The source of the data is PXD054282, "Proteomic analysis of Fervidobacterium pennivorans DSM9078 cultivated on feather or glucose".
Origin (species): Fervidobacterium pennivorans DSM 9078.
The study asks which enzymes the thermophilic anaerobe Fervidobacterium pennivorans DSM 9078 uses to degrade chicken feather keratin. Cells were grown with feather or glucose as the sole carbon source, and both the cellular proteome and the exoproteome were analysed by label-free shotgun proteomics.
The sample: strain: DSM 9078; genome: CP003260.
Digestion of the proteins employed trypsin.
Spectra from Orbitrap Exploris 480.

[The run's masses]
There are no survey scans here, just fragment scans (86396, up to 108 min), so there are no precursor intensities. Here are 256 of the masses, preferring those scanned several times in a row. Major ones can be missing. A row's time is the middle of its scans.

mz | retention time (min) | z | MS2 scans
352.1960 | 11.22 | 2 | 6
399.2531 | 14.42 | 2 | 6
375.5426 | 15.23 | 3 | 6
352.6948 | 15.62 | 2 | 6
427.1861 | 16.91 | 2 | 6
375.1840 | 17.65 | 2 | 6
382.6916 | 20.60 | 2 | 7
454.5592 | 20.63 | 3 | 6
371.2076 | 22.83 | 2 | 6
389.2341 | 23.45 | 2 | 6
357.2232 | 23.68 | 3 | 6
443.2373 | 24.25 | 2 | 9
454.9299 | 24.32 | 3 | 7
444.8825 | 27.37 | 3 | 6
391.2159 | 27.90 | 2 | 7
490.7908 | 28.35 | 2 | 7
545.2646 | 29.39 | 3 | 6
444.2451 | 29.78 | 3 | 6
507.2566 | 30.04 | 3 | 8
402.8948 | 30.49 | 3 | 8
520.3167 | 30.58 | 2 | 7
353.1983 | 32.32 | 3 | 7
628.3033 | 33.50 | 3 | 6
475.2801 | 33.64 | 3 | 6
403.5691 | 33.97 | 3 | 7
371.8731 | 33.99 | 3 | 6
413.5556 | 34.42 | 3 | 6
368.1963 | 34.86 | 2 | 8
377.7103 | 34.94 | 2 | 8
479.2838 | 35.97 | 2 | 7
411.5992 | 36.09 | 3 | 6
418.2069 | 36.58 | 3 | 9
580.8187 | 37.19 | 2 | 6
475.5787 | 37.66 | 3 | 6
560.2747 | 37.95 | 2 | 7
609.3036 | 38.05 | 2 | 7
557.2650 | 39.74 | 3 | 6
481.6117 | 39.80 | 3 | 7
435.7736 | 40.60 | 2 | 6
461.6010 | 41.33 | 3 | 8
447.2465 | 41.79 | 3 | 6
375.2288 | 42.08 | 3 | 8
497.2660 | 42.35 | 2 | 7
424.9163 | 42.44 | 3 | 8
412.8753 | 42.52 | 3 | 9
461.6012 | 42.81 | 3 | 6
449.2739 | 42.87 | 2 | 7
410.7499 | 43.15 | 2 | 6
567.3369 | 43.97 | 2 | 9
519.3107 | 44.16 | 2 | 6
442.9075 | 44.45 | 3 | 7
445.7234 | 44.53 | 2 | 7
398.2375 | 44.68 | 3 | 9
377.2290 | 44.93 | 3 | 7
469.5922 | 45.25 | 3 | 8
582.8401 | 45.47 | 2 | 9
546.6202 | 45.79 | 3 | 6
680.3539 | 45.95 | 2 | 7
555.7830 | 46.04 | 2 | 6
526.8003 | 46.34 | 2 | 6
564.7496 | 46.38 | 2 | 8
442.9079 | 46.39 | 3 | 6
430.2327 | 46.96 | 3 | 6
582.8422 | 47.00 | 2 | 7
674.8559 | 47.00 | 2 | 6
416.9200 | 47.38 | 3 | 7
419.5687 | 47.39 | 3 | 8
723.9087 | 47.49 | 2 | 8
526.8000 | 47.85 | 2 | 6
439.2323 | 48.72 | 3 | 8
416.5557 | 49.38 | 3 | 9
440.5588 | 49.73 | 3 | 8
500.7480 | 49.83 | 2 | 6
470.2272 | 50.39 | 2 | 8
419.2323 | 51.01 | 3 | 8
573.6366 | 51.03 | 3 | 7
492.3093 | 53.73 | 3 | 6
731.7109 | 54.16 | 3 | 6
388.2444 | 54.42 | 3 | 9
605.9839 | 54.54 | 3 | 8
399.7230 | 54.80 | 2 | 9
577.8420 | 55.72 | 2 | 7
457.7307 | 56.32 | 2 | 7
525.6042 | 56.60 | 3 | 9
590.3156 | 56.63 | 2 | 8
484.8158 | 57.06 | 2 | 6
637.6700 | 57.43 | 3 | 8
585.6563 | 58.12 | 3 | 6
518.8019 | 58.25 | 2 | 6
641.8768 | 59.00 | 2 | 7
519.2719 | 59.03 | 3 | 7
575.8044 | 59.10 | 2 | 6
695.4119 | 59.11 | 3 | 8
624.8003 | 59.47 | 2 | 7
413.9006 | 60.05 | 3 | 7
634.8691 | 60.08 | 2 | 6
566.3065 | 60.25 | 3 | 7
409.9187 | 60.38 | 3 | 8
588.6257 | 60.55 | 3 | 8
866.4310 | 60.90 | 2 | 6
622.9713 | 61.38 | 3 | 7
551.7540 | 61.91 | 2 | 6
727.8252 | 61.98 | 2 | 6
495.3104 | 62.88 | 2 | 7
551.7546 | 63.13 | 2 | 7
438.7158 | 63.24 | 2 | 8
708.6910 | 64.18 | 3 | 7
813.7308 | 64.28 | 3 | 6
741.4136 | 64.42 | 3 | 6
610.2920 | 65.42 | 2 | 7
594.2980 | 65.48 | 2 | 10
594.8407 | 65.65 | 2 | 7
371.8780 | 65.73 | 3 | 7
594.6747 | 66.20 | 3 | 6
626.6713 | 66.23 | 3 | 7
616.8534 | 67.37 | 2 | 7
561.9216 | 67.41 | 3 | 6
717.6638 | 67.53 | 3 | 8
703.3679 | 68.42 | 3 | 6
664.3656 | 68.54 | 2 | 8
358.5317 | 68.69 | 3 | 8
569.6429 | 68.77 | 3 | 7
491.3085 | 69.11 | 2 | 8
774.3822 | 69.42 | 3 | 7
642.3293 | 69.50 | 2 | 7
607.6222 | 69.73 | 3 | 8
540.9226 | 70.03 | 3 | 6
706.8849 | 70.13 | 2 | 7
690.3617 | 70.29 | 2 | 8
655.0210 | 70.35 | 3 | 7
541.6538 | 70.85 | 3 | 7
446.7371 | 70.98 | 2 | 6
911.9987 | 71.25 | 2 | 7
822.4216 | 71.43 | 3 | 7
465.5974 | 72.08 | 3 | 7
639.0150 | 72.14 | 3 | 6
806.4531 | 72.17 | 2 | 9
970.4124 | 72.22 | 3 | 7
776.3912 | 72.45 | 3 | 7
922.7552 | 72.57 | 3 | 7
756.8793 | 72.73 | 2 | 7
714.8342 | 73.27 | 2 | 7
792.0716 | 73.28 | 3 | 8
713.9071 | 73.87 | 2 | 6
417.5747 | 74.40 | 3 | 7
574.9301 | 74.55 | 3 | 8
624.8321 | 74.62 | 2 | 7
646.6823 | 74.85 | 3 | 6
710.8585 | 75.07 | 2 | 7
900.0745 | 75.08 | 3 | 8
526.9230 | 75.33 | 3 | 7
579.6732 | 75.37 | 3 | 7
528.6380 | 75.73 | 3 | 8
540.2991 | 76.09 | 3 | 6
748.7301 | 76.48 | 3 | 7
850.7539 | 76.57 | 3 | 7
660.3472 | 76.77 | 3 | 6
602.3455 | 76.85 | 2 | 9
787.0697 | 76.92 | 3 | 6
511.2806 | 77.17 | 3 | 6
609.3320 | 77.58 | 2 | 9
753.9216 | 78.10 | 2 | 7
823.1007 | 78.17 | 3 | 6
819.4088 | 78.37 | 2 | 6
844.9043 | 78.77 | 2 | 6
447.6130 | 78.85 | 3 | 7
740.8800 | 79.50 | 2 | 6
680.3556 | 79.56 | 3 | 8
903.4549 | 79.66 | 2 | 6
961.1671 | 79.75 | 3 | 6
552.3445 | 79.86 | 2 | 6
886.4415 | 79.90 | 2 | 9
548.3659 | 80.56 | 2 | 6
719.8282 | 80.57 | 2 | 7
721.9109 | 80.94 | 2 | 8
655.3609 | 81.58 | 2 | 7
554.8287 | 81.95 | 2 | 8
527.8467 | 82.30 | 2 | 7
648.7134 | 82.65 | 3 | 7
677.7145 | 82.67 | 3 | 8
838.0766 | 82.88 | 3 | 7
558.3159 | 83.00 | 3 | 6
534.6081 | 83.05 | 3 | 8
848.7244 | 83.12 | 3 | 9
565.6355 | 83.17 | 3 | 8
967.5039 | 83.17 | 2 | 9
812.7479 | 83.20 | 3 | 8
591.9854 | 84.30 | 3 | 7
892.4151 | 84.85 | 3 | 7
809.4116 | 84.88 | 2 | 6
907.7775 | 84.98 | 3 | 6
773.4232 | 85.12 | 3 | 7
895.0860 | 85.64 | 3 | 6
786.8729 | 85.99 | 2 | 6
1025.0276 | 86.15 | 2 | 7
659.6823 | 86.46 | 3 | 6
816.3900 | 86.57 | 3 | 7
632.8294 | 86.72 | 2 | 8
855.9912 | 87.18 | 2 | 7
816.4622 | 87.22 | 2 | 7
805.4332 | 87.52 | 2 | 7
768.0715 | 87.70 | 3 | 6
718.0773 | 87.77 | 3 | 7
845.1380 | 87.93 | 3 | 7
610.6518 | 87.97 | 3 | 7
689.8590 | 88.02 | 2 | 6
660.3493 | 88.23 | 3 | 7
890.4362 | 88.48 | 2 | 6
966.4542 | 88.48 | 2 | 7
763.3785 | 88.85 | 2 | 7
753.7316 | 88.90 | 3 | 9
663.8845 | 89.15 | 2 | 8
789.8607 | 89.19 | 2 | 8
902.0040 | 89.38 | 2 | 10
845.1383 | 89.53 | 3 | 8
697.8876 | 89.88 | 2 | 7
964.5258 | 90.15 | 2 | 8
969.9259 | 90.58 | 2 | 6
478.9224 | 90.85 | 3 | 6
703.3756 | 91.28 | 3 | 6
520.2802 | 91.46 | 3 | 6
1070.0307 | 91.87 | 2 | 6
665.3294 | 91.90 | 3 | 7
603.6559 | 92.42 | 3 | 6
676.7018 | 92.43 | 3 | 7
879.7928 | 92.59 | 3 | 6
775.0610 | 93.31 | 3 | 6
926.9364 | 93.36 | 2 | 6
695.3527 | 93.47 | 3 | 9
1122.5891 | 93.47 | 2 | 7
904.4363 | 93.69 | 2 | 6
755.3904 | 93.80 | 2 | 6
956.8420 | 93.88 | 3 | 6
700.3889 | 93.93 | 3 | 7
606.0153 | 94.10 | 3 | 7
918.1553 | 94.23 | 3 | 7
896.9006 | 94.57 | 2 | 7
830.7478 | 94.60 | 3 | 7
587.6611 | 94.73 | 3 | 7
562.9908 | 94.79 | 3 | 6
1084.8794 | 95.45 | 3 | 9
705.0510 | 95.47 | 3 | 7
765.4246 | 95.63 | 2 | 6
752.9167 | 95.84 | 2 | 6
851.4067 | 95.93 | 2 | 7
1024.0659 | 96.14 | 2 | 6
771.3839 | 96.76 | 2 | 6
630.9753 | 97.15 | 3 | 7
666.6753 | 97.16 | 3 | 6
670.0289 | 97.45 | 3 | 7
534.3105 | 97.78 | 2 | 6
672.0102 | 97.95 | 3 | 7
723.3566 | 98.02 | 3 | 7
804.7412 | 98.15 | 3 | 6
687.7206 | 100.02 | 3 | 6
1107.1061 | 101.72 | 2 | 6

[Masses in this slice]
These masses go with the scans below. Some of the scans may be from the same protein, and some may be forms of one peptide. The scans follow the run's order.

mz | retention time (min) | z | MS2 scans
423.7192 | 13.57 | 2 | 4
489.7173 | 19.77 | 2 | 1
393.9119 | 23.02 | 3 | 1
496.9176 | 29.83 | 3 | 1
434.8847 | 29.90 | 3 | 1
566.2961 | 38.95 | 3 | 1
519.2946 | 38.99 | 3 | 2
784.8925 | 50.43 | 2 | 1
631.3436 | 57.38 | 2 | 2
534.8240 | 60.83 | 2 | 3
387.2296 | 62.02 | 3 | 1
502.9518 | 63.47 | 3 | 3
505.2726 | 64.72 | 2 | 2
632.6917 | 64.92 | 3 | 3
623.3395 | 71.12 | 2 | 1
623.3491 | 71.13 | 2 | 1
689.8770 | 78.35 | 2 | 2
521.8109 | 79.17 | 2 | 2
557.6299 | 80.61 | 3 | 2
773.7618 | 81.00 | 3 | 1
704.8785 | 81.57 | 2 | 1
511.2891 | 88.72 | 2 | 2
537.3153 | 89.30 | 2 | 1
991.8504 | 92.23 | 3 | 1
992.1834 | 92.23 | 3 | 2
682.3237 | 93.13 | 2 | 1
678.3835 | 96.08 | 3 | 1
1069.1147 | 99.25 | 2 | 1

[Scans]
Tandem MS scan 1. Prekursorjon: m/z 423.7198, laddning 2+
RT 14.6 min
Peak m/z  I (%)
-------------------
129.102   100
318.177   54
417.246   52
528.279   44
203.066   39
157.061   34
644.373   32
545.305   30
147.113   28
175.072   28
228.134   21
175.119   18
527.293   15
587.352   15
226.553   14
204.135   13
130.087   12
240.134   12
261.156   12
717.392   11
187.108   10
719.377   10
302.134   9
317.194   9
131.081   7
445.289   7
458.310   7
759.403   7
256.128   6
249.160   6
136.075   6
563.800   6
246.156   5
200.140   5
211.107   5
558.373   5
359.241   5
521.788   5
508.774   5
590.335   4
Best hit: SDVQVGGGK [0.99]
Annotation: y_1-H2O = 129.102, y_4 = 318.177, y_5 = 417.246, y_6-NH3 = 528.279, b_2 = 203.066, y_7 = 644.373, y_6 = 545.305, y_1 = 147.113, a_2 = 175.072, VQ internal = 228.134, y_2 = 204.135, y_1-NH3 = 130.087, y_3 = 261.156, y_2-NH3 = 187.108, b_3 = 302.134, y_8 = 759.403, VQ-CO internal = 200.140

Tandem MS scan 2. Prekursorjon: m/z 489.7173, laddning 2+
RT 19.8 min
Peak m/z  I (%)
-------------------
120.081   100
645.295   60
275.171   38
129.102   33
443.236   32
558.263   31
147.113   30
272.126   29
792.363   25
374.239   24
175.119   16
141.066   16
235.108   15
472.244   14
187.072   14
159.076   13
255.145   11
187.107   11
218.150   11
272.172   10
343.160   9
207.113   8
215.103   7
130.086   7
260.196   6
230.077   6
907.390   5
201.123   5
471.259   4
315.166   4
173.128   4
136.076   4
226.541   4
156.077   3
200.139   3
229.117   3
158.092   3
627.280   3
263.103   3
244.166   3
Best hit: ADFSDGNPR [0.99]
Annotation: imm. F = 120.081, y_6 = 645.295, y_4 = 443.236, y_5 = 558.263, y_7 = 792.363, y_1 = 175.119, FS internal = 235.108, b_2 = 187.072, a_2 = 159.076, y_2-NH3 = 255.145, y_2 = 272.172, FS-CO internal = 207.113, y_8 = 907.390, y_1-NH3 = 158.092, y_6-H2O = 627.280, DF internal = 263.103

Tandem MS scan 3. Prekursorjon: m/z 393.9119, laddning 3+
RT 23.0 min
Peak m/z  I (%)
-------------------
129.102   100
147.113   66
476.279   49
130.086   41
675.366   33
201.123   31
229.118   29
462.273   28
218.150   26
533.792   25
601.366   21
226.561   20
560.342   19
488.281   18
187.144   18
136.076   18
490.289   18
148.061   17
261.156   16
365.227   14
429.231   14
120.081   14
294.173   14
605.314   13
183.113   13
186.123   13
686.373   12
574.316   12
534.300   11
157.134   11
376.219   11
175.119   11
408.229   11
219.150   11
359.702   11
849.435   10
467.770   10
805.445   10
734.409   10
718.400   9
Best hit: KVHLLNTINK [0.90]
Annotation: y_1-H2O = 129.102, y_1 = 147.113, y_1-NH3 = 130.086, y_2 = 261.156, b_3 = 365.227, y_8-H2O²⁺ = 467.770

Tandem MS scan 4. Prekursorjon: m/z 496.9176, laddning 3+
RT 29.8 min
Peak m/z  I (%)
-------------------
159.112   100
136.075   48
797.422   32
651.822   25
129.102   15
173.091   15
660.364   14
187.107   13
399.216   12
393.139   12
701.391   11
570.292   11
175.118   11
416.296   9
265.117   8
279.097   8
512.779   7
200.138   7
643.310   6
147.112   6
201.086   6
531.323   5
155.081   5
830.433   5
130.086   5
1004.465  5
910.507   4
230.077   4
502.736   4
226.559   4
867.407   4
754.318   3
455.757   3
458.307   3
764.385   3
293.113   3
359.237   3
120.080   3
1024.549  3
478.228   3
Best hit: SVYDNIHEDKLR [0.99]
Annotation: a_2 = 159.112, imm. Y = 136.075, y_6 = 797.422, y_10²⁺ = 651.822, y_5 = 660.364, b_2 = 187.107, y_6²⁺ = 399.216, YDN internal = 393.139, y_9²⁺ = 570.292, y_1 = 175.118, y_3 = 416.296, YD internal = 279.097, y_8²⁺ = 512.779, y_3-NH3²⁺ = 200.138, y_10-NH3²⁺ = 643.310, y_4 = 531.323, y_7 = 910.507, DN internal = 230.077, y_7²⁺ = 455.757, y_8 = 1024.549

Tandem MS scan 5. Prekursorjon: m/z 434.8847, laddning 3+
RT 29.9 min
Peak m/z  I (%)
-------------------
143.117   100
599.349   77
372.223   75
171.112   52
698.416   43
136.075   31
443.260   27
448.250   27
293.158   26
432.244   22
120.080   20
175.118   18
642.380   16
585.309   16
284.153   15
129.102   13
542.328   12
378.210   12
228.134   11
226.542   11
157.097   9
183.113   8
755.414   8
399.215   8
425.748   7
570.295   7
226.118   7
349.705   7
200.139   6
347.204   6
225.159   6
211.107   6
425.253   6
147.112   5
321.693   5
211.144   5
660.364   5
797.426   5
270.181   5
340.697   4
Compared with scan 4, the neutral mass is about 186.10 Da lighter. The peaks in common include that scan's y_1, y_5, y_6, y_6²⁺ and y_9²⁺.
Best hit: YDNIHEDKLR [0.55]
Annotation: imm. Y = 136.075, y_1 = 175.118, y_6²⁺ = 399.215, y_9²⁺ = 570.295, y_3-NH3²⁺ = 200.139, y_5 = 660.364, y_6 = 797.426

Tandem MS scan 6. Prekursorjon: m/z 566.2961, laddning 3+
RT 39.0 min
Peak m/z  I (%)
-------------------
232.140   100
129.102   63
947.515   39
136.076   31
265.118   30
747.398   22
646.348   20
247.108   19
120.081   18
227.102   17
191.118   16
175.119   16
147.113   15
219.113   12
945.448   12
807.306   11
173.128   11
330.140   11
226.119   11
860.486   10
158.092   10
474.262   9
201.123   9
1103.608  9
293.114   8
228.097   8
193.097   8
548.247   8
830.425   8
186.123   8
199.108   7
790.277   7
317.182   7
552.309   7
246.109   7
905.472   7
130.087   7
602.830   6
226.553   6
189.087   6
Best hit: EYISTGVSLTENQKK [0.99]
Annotation: y_1-H2O = 129.102, y_8 = 947.515, imm. Y = 136.076, a_2 = 265.118, y_6 = 747.398, y_5 = 646.348, y_1 = 147.113, y_7 = 860.486, y_8²⁺ = 474.262, y_10 = 1103.608, b_2 = 293.114, STG-H2O internal = 228.097, y_10²⁺ = 552.309, STG internal = 246.109, y_1-NH3 = 130.087, y_11²⁺ = 602.830

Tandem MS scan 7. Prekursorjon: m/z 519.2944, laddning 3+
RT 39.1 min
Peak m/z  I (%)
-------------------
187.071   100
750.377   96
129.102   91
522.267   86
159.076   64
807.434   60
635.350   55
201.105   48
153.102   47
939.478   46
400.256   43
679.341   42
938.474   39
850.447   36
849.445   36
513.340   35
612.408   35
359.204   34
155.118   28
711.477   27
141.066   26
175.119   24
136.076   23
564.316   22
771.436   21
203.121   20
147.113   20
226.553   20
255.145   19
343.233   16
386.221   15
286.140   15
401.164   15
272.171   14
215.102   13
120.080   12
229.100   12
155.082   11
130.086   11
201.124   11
Best hit: IDKDGNTTVVLGPVK [0.90]
Annotation: y_1-H2O = 129.102, b_10²⁺ = 522.267, y_4 = 400.256, y_5 = 513.340, y_6 = 612.408, y_7 = 711.477, y_1 = 147.113, y_3 = 343.233, y_1-NH3 = 130.086, a_2 = 201.124

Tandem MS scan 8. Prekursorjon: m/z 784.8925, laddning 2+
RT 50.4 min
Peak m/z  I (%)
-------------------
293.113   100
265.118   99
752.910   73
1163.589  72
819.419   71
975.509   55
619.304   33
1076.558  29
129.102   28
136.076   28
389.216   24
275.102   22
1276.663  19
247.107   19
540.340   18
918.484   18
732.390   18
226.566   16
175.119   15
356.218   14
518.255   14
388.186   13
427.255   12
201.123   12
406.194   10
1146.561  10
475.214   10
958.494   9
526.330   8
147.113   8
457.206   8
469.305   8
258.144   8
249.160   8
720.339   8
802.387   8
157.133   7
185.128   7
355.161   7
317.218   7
Compared with scan 6, this peptide measures about 128.10 Da lighter. The peaks in common include scan 6's b_2 and y_1. Moved by the same mass: that scan's y_5 to 518.255 (y_4 here), y_6 to 619.304 (y_5 here), y_7 to 732.390 (y_6 here), y_8 to 819.419 (y_7 here), y_10 to 975.509 (y_9 here).
Best hit: EYISTGVSLTENQK [0.99]
Annotation: b_2 = 293.113, a_2 = 265.118, y_11 = 1163.589, y_7 = 819.419, y_9 = 975.509, y_5 = 619.304, y_10 = 1076.558, y_1-H2O = 129.102, imm. Y = 136.076, y_3 = 389.216, b_2-H2O = 275.102, y_12 = 1276.663, y_8 = 918.484, y_6 = 732.390, y_4 = 518.255, b_3-H2O = 388.186, IS internal = 201.123, b_3 = 406.194, y_11-NH3 = 1146.561, b_4-H2O = 475.214, y_9-NH3 = 958.494, y_1 = 147.113, y_2-NH3 = 258.144, y_7-NH3 = 802.387

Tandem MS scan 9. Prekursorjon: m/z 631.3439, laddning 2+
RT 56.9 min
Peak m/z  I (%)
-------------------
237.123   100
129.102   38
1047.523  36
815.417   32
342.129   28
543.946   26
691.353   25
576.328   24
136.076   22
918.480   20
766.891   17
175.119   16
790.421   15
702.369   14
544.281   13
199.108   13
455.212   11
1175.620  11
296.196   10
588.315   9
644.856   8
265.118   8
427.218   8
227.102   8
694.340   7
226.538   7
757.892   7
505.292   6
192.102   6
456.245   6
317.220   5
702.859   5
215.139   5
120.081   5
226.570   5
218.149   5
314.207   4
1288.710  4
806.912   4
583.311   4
Best hit: GVLEQQLLSM[Oxidation]K [0.60]
Annotation: a_2 = 129.102
Probable co-eluting peptide: TYPEDLKEQVDAAMKR [z=3] - y_1 = 175.119, b_2 = 265.118, y_4 = 505.292, y_5 = 576.328, y_6 = 691.353, y_7 = 790.421, y_8 = 918.480, y_9 = 1047.523, y_10 = 1175.620, y_11 = 1288.710

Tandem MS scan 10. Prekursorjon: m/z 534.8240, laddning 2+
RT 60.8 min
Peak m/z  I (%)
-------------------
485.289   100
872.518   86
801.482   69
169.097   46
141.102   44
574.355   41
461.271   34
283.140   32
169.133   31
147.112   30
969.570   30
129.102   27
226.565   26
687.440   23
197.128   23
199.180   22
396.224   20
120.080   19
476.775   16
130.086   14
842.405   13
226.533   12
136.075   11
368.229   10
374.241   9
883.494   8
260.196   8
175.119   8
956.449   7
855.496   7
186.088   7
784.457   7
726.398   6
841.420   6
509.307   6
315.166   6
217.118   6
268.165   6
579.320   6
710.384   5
Best hit: VPANLLSNLK [0.99]
Annotation: y_9²⁺ = 485.289, y_8 = 872.518, y_7 = 801.482, PA internal = 169.097, PA-CO internal = 141.102, y_5 = 574.355, y_4 = 461.271, PAN internal = 283.140, a_2 = 169.133, y_1 = 147.112, y_9 = 969.570, y_1-H2O = 129.102, y_6 = 687.440, b_2 = 197.128, PANL internal = 396.224, y_9-NH3²⁺ = 476.775, y_1-NH3 = 130.086, y_3 = 374.241, y_2 = 260.196, y_8-NH3 = 855.496, AN internal = 186.088, y_7-NH3 = 784.457, PANLL internal = 509.307, LSN internal = 315.166, b_3 = 268.165

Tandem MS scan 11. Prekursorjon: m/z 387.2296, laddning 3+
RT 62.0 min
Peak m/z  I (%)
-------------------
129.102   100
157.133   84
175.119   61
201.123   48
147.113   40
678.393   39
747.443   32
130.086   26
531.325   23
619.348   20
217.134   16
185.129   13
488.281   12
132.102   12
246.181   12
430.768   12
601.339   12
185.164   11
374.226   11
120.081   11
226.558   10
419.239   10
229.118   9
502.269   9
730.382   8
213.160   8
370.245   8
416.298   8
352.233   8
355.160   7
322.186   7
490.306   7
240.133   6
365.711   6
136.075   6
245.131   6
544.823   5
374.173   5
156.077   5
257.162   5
Best hit: ALDIKEMLVK [0.99]
Annotation: y_1-H2O = 129.102, a_2 = 157.133, y_1 = 147.113, y_6 = 747.443, y_1-NH3 = 130.086, y_5 = 619.348, b_2 = 185.129, y_8²⁺ = 488.281, y_2 = 246.181, y_7²⁺ = 430.768, y_5-H2O = 601.339, y_6²⁺ = 374.226, IKEM internal = 502.269, y_4 = 490.306, y_6-NH3²⁺ = 365.711, y_9²⁺ = 544.823, EML internal = 374.173

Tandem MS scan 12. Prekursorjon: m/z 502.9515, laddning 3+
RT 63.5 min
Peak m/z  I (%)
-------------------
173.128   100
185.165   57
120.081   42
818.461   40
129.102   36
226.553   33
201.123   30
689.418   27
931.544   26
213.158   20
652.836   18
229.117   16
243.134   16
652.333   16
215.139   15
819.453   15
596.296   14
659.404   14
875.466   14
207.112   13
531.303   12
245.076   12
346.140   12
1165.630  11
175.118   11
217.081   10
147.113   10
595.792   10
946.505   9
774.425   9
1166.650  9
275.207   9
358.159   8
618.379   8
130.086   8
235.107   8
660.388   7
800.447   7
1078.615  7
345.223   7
Best hit: VLESFLEAETLKK [0.99]
Annotation: a_2 = 185.165, imm. F = 120.081, y_7 = 818.461, y_1-H2O = 129.102, y_6 = 689.418, y_8 = 931.544, b_2 = 213.158, y_9-NH3²⁺ = 531.303, y_10 = 1165.630, y_1 = 147.113, y_2 = 275.207, y_5 = 618.379, y_1-NH3 = 130.086, y_7-H2O = 800.447, y_9 = 1078.615
Probable co-eluting peptide: TVLDEATDKWGIR [z=3] - y_1 = 175.118, b_2 = 201.123, y_3 = 345.223, y_6 = 774.425, y_7 = 875.466, y_8 = 946.505

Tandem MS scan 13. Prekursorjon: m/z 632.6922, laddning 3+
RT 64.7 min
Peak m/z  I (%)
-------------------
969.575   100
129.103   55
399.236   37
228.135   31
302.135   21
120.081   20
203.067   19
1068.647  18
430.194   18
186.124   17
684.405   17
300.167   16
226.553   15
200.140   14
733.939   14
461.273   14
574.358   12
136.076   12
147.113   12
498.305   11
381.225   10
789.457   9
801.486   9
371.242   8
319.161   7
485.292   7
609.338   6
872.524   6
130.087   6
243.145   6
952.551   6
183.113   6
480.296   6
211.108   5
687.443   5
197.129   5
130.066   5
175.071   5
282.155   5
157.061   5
Relative to scan 10, this peptide measures about 827.42 Da heavier. Recurring here: that scan's y_1, y_4, y_5, y_6, y_7, y_8, y_9 and y_9²⁺.
Best hit: SDVQVGGGKVPANLLSNLK [0.99]
Annotation: y_9 = 969.575, y_1-H2O = 129.103, VQ internal = 228.135, b_3 = 302.135, b_2 = 203.067, y_10 = 1068.647, b_4 = 430.194, GK internal = 186.124, y_14²⁺ = 684.405, GGGK internal = 300.167, VQ-CO internal = 200.140, y_15²⁺ = 733.939, y_4 = 461.273, y_5 = 574.358, y_1 = 147.113, y_16-NH3²⁺ = 789.457, y_7 = 801.486, y_9²⁺ = 485.292, y_8 = 872.524, y_1-NH3 = 130.087, GGK internal = 243.145, y_9-NH3 = 952.551, y_6 = 687.443, VP internal = 197.129, a_2 = 175.071

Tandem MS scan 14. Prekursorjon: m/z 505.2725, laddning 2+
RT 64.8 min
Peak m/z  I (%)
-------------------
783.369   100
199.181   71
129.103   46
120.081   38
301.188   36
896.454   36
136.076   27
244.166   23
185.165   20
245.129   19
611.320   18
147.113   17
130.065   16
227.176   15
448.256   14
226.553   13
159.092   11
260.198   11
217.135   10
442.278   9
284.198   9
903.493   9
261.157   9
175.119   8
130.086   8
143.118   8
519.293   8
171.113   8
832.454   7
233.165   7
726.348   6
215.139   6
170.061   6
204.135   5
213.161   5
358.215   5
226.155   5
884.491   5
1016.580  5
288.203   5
Best hit: LLGDYFGPK [0.99]
Annotation: y_7 = 783.369, a_2 = 199.181, y_1-H2O = 129.103, imm. F = 120.081, y_3 = 301.188, y_8 = 896.454, imm. Y = 136.076, y_2 = 244.166, y_5 = 611.320, y_1 = 147.113, b_2 = 227.176, y_4 = 448.256, b_3 = 284.198, y_1-NH3 = 130.086, LG-CO internal = 143.118, LG internal = 171.113, y_6 = 726.348, y_2-H2O = 226.155

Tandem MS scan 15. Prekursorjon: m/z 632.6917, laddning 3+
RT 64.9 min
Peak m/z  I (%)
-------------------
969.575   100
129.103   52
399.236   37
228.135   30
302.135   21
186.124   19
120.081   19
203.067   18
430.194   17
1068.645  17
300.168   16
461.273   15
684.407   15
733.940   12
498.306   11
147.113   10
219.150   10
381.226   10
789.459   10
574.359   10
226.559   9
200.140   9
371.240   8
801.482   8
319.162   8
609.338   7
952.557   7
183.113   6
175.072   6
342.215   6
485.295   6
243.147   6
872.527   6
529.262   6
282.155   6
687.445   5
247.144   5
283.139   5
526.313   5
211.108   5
Same precursor as scan 13 and at about the same time. Recurring here: that scan's y_6, y_7, y_8, y_9, y_9²⁺, y_10, y_14²⁺ and y_15²⁺.
Best hit: SDVQVGGGKVPANLLSNLK [0.99]
Annotation: y_9 = 969.575, y_1-H2O = 129.103, VQ internal = 228.135, b_3 = 302.135, GK internal = 186.124, b_2 = 203.067, b_4 = 430.194, y_10 = 1068.645, GGGK internal = 300.168, y_4 = 461.273, y_14²⁺ = 684.407, y_15²⁺ = 733.940, y_1 = 147.113, y_16-NH3²⁺ = 789.459, y_5 = 574.359, VQ-CO internal = 200.140, y_7 = 801.482, y_9-NH3 = 952.557, a_2 = 175.072, GGKV internal = 342.215, y_9²⁺ = 485.295, GGK internal = 243.147, y_8 = 872.527, b_5 = 529.262, y_6 = 687.445, PAN internal = 283.139, y_10-NH3²⁺ = 526.313

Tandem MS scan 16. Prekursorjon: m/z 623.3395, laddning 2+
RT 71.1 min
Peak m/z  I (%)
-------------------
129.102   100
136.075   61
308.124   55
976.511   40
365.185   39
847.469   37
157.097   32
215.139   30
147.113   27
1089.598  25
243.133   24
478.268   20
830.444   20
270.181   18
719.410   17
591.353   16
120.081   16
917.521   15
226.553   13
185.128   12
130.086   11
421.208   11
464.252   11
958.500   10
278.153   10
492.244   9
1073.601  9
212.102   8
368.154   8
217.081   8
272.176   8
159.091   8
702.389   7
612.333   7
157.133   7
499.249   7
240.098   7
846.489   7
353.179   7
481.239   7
Best hit: GVLEQQLLSMK [0.90]
Annotation: a_2 = 129.102, y_8 = 976.511, y_3 = 365.185, y_7 = 847.469, b_2 = 157.097, LE-CO internal = 215.139, y_1 = 147.113, y_9 = 1089.598, LE internal = 243.133, y_4 = 478.268, y_7-NH3 = 830.444, b_3 = 270.181, y_6 = 719.410, y_5 = 591.353, y_1-NH3 = 130.086, y_8-H2O = 958.500, y_2 = 278.153, y_6-NH3 = 702.389, LEQQ internal = 499.249

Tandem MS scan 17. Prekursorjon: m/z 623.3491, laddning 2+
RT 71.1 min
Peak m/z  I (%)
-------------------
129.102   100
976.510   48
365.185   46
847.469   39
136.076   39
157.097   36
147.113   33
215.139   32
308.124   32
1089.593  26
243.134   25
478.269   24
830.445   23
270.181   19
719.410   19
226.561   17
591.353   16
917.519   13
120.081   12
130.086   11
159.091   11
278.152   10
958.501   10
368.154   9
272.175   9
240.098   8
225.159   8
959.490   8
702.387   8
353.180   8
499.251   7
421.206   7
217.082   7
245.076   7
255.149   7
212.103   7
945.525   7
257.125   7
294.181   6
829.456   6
Same precursor as scan 16 and at about the same time. Recurring here: scan 16's y_2, y_3, y_4, y_5, y_6, y_7, y_8 and y_9.
Best hit: GVLEQQLLSMK [0.99]
Annotation: a_2 = 129.102, y_8 = 976.510, y_3 = 365.185, y_7 = 847.469, b_2 = 157.097, y_1 = 147.113, LE-CO internal = 215.139, y_9 = 1089.593, LE internal = 243.134, y_4 = 478.269, y_7-NH3 = 830.445, b_3 = 270.181, y_6 = 719.410, y_5 = 591.353, y_1-NH3 = 130.086, y_2 = 278.152, y_8-H2O = 958.501, y_8-NH3 = 959.490, y_6-NH3 = 702.387, LEQQ internal = 499.251, QQ internal = 257.125, y_7-H2O = 829.456

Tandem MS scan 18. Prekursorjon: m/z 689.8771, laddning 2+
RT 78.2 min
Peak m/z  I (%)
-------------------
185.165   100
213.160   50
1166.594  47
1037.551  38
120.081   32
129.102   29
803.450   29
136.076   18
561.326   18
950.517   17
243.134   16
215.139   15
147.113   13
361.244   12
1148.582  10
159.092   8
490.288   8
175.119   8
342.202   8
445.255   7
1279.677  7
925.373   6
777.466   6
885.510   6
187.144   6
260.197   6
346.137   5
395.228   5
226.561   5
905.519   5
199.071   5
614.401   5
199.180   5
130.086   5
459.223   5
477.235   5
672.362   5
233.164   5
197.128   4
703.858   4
Against scan 12, this peptide measures about 128.09 Da lighter. The peaks in common include that scan's b_2 and y_1. Shifted by that mass: scan 12's y_5 to 490.288 (y_4 here), y_6 to 561.326 (y_5 here), y_8 to 803.450 (y_7 here), y_9 to 950.517 (y_8 here), y_10 to 1037.551 (y_9 here).
Best hit: VLESFLEAETLK [0.99]
Annotation: a_2 = 185.165, b_2 = 213.160, y_10 = 1166.594, y_9 = 1037.551, imm. F = 120.081, y_1-H2O = 129.102, y_7 = 803.450, y_5 = 561.326, y_8 = 950.517, LE internal = 243.134, TL internal = 215.139, y_1 = 147.113, y_3 = 361.244, y_10-H2O = 1148.582, y_4 = 490.288, b_3 = 342.202, y_11 = 1279.677, TL-CO internal = 187.144, y_2 = 260.197, y_1-NH3 = 130.086, LESF internal = 477.235, y_6-H2O = 672.362, TL-H2O internal = 197.128

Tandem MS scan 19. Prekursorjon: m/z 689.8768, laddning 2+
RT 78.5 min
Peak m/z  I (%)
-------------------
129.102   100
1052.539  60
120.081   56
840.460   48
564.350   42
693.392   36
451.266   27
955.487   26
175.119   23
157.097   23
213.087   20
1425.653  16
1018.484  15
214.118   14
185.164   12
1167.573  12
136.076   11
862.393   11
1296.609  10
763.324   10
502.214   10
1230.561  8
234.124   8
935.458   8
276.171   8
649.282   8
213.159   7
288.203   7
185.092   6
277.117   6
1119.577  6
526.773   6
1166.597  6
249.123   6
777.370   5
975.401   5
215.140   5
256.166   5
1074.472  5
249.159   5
Best hit: VLESFLEAETLK [0.60]
Annotation: y_1-H2O = 129.102, imm. F = 120.081, a_2 = 185.164, b_2 = 213.159, b_10 = 1119.577, y_10 = 1166.597
Probable co-eluting peptide: GVVNFKEEDPDFEIYIR [z=3] - b_2 = 157.097, y_1 = 175.119, b_3 = 256.166, y_2 = 288.203, y_3 = 451.266, y_4 = 564.350, y_5 = 693.392, y_6 = 840.460, y_7 = 955.487, b_9 = 1018.484, y_8 = 1052.539, y_9 = 1167.573, b_11 = 1230.561, y_10 = 1296.609, y_11 = 1425.653

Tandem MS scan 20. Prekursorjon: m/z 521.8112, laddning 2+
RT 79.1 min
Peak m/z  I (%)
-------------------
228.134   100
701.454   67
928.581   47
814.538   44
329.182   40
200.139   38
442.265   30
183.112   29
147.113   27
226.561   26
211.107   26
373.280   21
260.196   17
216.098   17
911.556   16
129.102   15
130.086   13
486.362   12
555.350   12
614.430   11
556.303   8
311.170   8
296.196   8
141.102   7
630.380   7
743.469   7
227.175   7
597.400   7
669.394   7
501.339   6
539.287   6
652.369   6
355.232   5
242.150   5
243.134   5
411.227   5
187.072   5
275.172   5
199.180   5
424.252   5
Best hit: EGILEILQK [0.90]
Annotation: y_1 = 147.113, y_1-H2O = 129.102, y_1-NH3 = 130.086, y_5 = 630.380, y_6 = 743.469, y_4 = 501.339, b_2 = 187.072, y_2 = 275.172
Probable co-eluting peptide: INISQILLK [z=2] - b_2 = 228.134, y_2 = 260.196, y_3 = 373.280, y_4 = 486.362, b_6 = 669.394, y_6 = 701.454, y_7 = 814.538, y_8 = 928.581

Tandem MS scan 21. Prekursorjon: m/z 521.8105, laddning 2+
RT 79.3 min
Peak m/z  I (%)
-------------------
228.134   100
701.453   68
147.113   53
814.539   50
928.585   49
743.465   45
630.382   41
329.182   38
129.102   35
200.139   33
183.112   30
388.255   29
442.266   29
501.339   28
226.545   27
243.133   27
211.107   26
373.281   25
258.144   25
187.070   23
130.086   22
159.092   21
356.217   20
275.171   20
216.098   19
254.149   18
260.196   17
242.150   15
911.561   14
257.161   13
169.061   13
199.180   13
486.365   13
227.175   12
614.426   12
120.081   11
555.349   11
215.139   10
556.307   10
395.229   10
Same precursor as scan 20 and at about the same time. The peaks in common include scan 20's b_2, y_1, y_2, y_4, y_5 and y_6.
Best hit: EGILEILQK [0.99]
Annotation: y_1 = 147.113, y_6 = 743.465, y_5 = 630.382, y_1-H2O = 129.102, y_3 = 388.255, y_4 = 501.339, y_2-NH3 = 258.144, b_2 = 187.070, y_1-NH3 = 130.086, ILE internal = 356.217, y_2 = 275.171, y_2-H2O = 257.161, b_2-H2O = 169.061, b_4-H2O = 395.229
Probable co-eluting peptide: INISQILLK [z=2] - b_2 = 228.134, y_2 = 260.196, y_3 = 373.281, y_4 = 486.365, b_5 = 556.307, y_5 = 614.426, y_6 = 701.453, y_7 = 814.539, y_8 = 928.585

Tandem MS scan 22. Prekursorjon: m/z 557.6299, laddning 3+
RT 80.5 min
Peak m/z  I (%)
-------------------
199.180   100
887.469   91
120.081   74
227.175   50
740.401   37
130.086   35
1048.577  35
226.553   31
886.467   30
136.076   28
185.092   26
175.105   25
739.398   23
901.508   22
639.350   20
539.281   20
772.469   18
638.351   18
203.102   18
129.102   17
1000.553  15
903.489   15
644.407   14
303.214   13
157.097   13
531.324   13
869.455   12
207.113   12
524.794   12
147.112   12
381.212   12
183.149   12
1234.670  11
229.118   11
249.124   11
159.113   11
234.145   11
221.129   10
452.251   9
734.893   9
Best hit: TTAYSVFEQLVEKR [0.99]
Annotation: imm. F = 120.081, y_8 = 1048.577, imm. Y = 136.076, b_2-H2O = 185.092, a_2 = 175.105, y_7 = 901.508, y_6 = 772.469, b_2 = 203.102, y_5 = 644.407, y_2 = 303.214, y_4 = 531.324, y_8²⁺ = 524.794, y_10 = 1234.670, y_12²⁺ = 734.893
Probable co-eluting peptide: LLFTVSAFSK [z=2] - y_1 = 147.112, b_2 = 227.175, y_2 = 234.145, y_3 = 381.212, y_4 = 452.251, y_5 = 539.281, y_6 = 638.351, y_7 = 739.398, y_8 = 886.467

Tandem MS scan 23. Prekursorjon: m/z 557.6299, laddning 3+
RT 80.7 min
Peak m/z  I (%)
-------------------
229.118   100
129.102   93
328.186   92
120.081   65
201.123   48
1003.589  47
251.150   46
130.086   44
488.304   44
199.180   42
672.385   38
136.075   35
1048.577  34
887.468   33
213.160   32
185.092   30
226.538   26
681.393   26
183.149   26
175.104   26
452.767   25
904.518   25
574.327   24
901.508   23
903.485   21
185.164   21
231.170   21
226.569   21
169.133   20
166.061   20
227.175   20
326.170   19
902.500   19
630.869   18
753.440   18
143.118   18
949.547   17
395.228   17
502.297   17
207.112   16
Best hit: TTAYSVFEQLVEKR [0.60]
Annotation: imm. F = 120.081, imm. Y = 136.075, y_8 = 1048.577, b_2-H2O = 185.092, a_2 = 175.104, y_9²⁺ = 574.327, y_7 = 901.508

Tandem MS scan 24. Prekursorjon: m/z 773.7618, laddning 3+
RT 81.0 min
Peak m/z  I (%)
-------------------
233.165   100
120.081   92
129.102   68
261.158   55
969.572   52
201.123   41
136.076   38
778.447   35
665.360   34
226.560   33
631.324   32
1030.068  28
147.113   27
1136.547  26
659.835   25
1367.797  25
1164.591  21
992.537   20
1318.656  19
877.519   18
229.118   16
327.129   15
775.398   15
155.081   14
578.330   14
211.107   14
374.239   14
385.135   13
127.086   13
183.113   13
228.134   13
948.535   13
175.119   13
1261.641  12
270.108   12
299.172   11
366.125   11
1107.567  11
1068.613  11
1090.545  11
Compared with scan 10, the neutral mass is about 1250.63 Da heavier. Recurring here: that scan's y_1, y_3 and y_9.
Best hit: FIYSDVQVGGGKVPANLLSNLK [0.90]
Annotation: a_2 = 233.165, imm. F = 120.081, y_1-H2O = 129.102, b_2 = 261.158, y_9 = 969.572, LS internal = 201.123, imm. Y = 136.076, y_20²⁺ = 1030.068, y_1 = 147.113, y_14 = 1367.797, y_3 = 374.239, LS-H2O internal = 183.113, VQ internal = 228.134, y_19²⁺ = 948.535, ANL internal = 299.172

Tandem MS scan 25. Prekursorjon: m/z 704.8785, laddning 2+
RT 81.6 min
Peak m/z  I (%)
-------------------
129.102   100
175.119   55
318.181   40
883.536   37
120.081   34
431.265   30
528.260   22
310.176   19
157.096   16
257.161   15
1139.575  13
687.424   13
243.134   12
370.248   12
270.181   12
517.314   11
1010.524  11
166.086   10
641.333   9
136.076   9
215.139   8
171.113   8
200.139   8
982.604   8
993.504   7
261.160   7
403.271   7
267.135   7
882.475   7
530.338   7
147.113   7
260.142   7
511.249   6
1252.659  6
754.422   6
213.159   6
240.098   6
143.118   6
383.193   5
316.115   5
Relative to scan 17, the neutral mass is about 163.06 Da heavier. The peaks in common include scan 17's b_2 and b_3. Moved by the same mass: scan 17's y_1 to 310.176 (y_2 here), y_4 to 641.333 (y_5 here), y_5 to 754.422 (y_6 here), y_6 to 882.475 (y_7 here), y_7 to 1010.524 (y_8 here).
Best hit: GVLEQQLLSMKY [0.99]
Annotation: a_2 = 129.102, y_2 = 310.176, b_2 = 157.096, y_9 = 1139.575, b_3 = 270.181, y_8 = 1010.524, y_5 = 641.333, imm. Y = 136.076, y_8-NH3 = 993.504, y_7 = 882.475, y_10 = 1252.659, y_6 = 754.422

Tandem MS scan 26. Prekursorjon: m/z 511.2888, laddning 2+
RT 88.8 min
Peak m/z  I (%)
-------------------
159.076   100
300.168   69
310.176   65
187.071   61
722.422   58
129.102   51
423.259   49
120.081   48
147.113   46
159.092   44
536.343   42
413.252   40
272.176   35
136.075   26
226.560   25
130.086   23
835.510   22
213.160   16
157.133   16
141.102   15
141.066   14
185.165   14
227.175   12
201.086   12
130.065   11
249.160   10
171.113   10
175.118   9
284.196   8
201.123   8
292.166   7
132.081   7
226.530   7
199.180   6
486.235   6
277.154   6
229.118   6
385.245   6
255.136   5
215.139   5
Best hit: DALWILYK [0.99]
Annotation: a_2 = 159.076, LW internal = 300.168, y_2 = 310.176, b_2 = 187.071, y_5 = 722.422, y_1-H2O = 129.102, y_3 = 423.259, y_1 = 147.113, imm. W = 159.092, y_4 = 536.343, LWI internal = 413.252, LW-CO internal = 272.176, imm. Y = 136.075, y_1-NH3 = 130.086, y_6 = 835.510, IL internal = 227.175, LY-CO internal = 249.160, y_2-H2O = 292.166, IL-CO internal = 199.180, b_4 = 486.235, LY internal = 277.154

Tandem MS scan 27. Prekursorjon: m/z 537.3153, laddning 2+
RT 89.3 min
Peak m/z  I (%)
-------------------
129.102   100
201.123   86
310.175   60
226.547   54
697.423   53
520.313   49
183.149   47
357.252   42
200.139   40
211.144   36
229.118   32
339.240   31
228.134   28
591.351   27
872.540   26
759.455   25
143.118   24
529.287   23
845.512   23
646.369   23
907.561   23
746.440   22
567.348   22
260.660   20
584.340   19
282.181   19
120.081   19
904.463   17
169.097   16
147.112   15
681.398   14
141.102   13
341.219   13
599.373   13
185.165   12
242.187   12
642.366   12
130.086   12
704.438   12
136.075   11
Best hit: DIVFLEPLK [0.99]
Annotation: y_1-H2O = 129.102, a_2 = 201.123, b_3-H2O = 310.175, y_3 = 357.252, b_2 = 229.118, y_3-H2O = 339.240, y_7 = 845.512, y_6 = 746.440, imm. F = 120.081, y_1 = 147.112, y_5 = 599.373, y_2-H2O = 242.187, y_1-NH3 = 130.086
Probable co-eluting peptide: NLLKDLPIIAPIKY [z=3] - b_2 = 228.134, b_3 = 341.219, y_4 = 520.313, b_5 = 584.340, y_5 = 591.351, b_6 = 697.423, b_8 = 907.561

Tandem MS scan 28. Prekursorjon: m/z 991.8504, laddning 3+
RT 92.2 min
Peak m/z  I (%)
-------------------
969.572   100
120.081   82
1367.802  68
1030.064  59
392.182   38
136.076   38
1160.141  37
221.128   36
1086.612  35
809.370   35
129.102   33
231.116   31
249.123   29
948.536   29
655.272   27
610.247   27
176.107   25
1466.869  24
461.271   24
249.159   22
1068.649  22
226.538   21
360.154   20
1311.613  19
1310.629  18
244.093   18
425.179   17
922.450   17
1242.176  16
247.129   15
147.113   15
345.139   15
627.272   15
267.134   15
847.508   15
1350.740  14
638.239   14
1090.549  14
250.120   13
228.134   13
Relative to scan 24, this peptide measures about 654.27 Da heavier. Recurring here: scan 24's y_1, y_9, y_14, y_19²⁺ and y_20²⁺.
Best hit: FTENYFIYSDVQVGGGKVPANLLSNLK [0.90]
Annotation: y_9 = 969.572, imm. F = 120.081, y_14 = 1367.802, y_20²⁺ = 1030.064, imm. Y = 136.076, y_22²⁺ = 1160.141, a_2 = 221.128, y_21²⁺ = 1086.612, y_1-H2O = 129.102, b_2-H2O = 231.116, b_2 = 249.123, y_19²⁺ = 948.536, b_5 = 655.272, y_15 = 1466.869, y_4 = 461.271, y_10 = 1068.649, b_3-H2O = 360.154, EN internal = 244.093, NYF internal = 425.179, y_1 = 147.113, TEN internal = 345.139, y_17²⁺ = 847.508, VQ internal = 228.134

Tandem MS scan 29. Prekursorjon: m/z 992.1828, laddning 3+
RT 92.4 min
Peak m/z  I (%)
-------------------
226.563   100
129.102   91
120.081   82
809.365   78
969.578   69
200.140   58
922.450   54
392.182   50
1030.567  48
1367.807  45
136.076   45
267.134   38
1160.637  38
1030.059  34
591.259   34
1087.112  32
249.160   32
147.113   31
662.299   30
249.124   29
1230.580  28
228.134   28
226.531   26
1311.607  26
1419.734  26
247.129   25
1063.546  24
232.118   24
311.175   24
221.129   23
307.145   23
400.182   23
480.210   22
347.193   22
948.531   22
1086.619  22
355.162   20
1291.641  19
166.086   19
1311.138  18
Best hit: FTENYFIYSDVQVGGGKVPANLLSNLK at M+1 [0.85]
Annotation: y_1-H2O = 129.102, imm. F = 120.081, y_9 = 969.578, y_20²⁺ isotope = 1030.567, y_14 = 1367.807, imm. Y = 136.076, y_20²⁺ = 1030.059, y_21²⁺ isotope = 1087.112, y_1 = 147.113, b_2 = 249.124, a_2 = 221.129, y_19²⁺ = 948.531, y_21²⁺ = 1086.619, b_24-H2O²⁺ = 1291.641

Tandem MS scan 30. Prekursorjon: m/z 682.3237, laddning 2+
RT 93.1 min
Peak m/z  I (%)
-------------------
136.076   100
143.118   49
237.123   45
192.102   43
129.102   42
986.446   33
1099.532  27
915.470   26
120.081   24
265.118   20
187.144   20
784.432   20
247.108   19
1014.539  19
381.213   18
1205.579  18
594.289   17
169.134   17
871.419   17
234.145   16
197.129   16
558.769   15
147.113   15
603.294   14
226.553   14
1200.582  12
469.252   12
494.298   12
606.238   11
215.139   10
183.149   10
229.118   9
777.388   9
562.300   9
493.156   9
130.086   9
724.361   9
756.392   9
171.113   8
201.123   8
Best hit: YTLDDFDLFSK [0.99]
Annotation: imm. Y = 136.076, a_2 = 237.123, y_1-H2O = 129.102, y_8 = 986.446, y_9 = 1099.532, imm. F = 120.081, b_2 = 265.118, TL-CO internal = 187.144, b_2-H2O = 247.108, y_3 = 381.213, y_7 = 871.419, y_2 = 234.145, TL-H2O internal = 197.129, y_1 = 147.113, y_10 = 1200.582, y_4 = 494.298, TL internal = 215.139, LD internal = 229.118, DDFD internal = 493.156, y_1-NH3 = 130.086, y_6 = 756.392, LD-CO internal = 201.123

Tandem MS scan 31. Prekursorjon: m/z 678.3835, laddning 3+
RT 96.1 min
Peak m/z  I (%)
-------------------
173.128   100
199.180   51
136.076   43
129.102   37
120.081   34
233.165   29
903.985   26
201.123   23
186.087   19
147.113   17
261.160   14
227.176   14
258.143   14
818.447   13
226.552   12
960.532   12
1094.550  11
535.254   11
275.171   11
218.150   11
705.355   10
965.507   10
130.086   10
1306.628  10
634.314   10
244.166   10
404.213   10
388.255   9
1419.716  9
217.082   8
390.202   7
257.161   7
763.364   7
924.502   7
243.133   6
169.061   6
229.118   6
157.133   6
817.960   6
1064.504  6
Relative to scan 21, the neutral mass is about 990.52 Da heavier. Shared peaks include that scan's y_1, y_2 and y_3.
Best hit: LLGDYFGPKEGILEILQK [0.90]
Annotation: a_2 = 199.180, imm. Y = 136.076, y_1-H2O = 129.102, imm. F = 120.081, y_16²⁺ = 903.985, y_1 = 147.113, b_2 = 227.176, y_2-NH3 = 258.143, y_17²⁺ = 960.532, y_2 = 275.171, y_1-NH3 = 130.086, y_3 = 388.255, y_2-H2O = 257.161, y_14²⁺ = 817.960

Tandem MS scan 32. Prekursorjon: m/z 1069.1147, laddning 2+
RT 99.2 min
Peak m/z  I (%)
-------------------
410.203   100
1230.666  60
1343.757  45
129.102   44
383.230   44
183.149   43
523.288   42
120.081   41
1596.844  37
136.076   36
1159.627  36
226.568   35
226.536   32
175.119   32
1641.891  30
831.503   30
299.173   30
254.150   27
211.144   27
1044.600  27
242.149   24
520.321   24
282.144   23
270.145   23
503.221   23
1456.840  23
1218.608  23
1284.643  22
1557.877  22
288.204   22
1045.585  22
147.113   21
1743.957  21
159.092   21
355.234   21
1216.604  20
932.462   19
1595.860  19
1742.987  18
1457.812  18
Best hit: ALPIGQTLLADTGIGLESLVR [0.90]
Annotation: y_12 = 1230.666, y_13 = 1343.757, y_11 = 1159.627, y_1 = 175.119, IGQ internal = 299.173, y_10 = 1044.600, y_14 = 1456.840, y_15 = 1557.877, y_17 = 1742.987

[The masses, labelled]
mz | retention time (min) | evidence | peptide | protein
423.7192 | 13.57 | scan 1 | SDVQVGGGK | DUF3352 domain-containing protein (H9UC45)
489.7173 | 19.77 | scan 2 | ADFSDGNPR | ATPase (H9U9W9)
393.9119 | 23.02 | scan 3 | KVHLLNTINK | ATPase (H9U9W9)
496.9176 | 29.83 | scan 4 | SVYDNIHEDKLR | ATPase (H9U9W9)
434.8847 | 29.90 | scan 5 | YDNIHEDKLR (uncertain) | ATPase (H9U9W9), if the peptide is right
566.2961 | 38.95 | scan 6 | EYISTGVSLTENQKK | ATPase (H9U9W9)
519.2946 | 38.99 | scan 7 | IDKDGNTTVVLGPVK | DUF3352 domain-containing protein (H9UC45)
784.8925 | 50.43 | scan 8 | EYISTGVSLTENQK | ATPase (H9U9W9)
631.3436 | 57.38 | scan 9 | GVLEQQLLSM[Oxidation]K (uncertain) | DUF3352 domain-containing protein (H9UC45), if the peptide is right
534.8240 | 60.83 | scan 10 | VPANLLSNLK | DUF3352 domain-containing protein (H9UC45)
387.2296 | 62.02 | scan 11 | ALDIKEMLVK | ATPase (H9U9W9)
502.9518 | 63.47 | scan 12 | VLESFLEAETLKK | DUF3352 domain-containing protein (H9UC45)
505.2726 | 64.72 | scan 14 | LLGDYFGPK | ATPase (H9U9W9)
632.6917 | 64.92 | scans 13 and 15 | SDVQVGGGKVPANLLSNLK | DUF3352 domain-containing protein (H9UC45)
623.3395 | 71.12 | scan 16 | GVLEQQLLSMK | DUF3352 domain-containing protein (H9UC45)
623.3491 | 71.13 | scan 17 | GVLEQQLLSMK | DUF3352 domain-containing protein (H9UC45)
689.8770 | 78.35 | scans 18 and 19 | VLESFLEAETLK | DUF3352 domain-containing protein (H9UC45)
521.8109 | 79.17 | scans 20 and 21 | EGILEILQK | ATPase (H9U9W9)
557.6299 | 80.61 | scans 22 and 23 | TTAYSVFEQLVEKR | ATPase (H9U9W9)
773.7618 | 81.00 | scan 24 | FIYSDVQVGGGKVPANLLSNLK | DUF3352 domain-containing protein (H9UC45)
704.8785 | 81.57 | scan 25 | GVLEQQLLSMKY | DUF3352 domain-containing protein (H9UC45)
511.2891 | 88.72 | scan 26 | DALWILYK | ATPase (H9U9W9)
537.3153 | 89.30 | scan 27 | DIVFLEPLK | ATPase (H9U9W9)
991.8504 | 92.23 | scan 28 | FTENYFIYSDVQVGGGKVPANLLSNLK | DUF3352 domain-containing protein (H9UC45)
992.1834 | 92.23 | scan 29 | FTENYFIYSDVQVGGGKVPANLLSNLK at M+1 | DUF3352 domain-containing protein (H9UC45)
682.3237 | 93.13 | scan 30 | YTLDDFDLFSK | DUF3352 domain-containing protein (H9UC45)
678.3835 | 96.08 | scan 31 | LLGDYFGPKEGILEILQK | ATPase (H9U9W9)
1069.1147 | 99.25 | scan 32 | ALPIGQTLLADTGIGLESLVR | DUF3352 domain-containing protein (H9UC45)

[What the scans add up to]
- Scans 1, 7, 10, 12, 13, 15, 16, 17, 18, 24, 25, 28, 29, 30 and 32: 12 peptides of DUF3352 domain-containing protein (Ferpe_0978, H9UC45). These scans cover residues 48-90, 96-110, 118-130 and 133-159 of its 412 residues. Scans 9 and 19 may belong here too.
- Scans 2, 3, 4, 6, 8, 11, 14, 20, 21, 22, 26, 27 and 31: 12 peptides of ATPase (Ferpe_0159, H9U9W9). These scans cover residues 234-252, 270-308, 312-326, 330-347 and 353-366 of its 386 residues. Scans 5 and 23 may belong here too.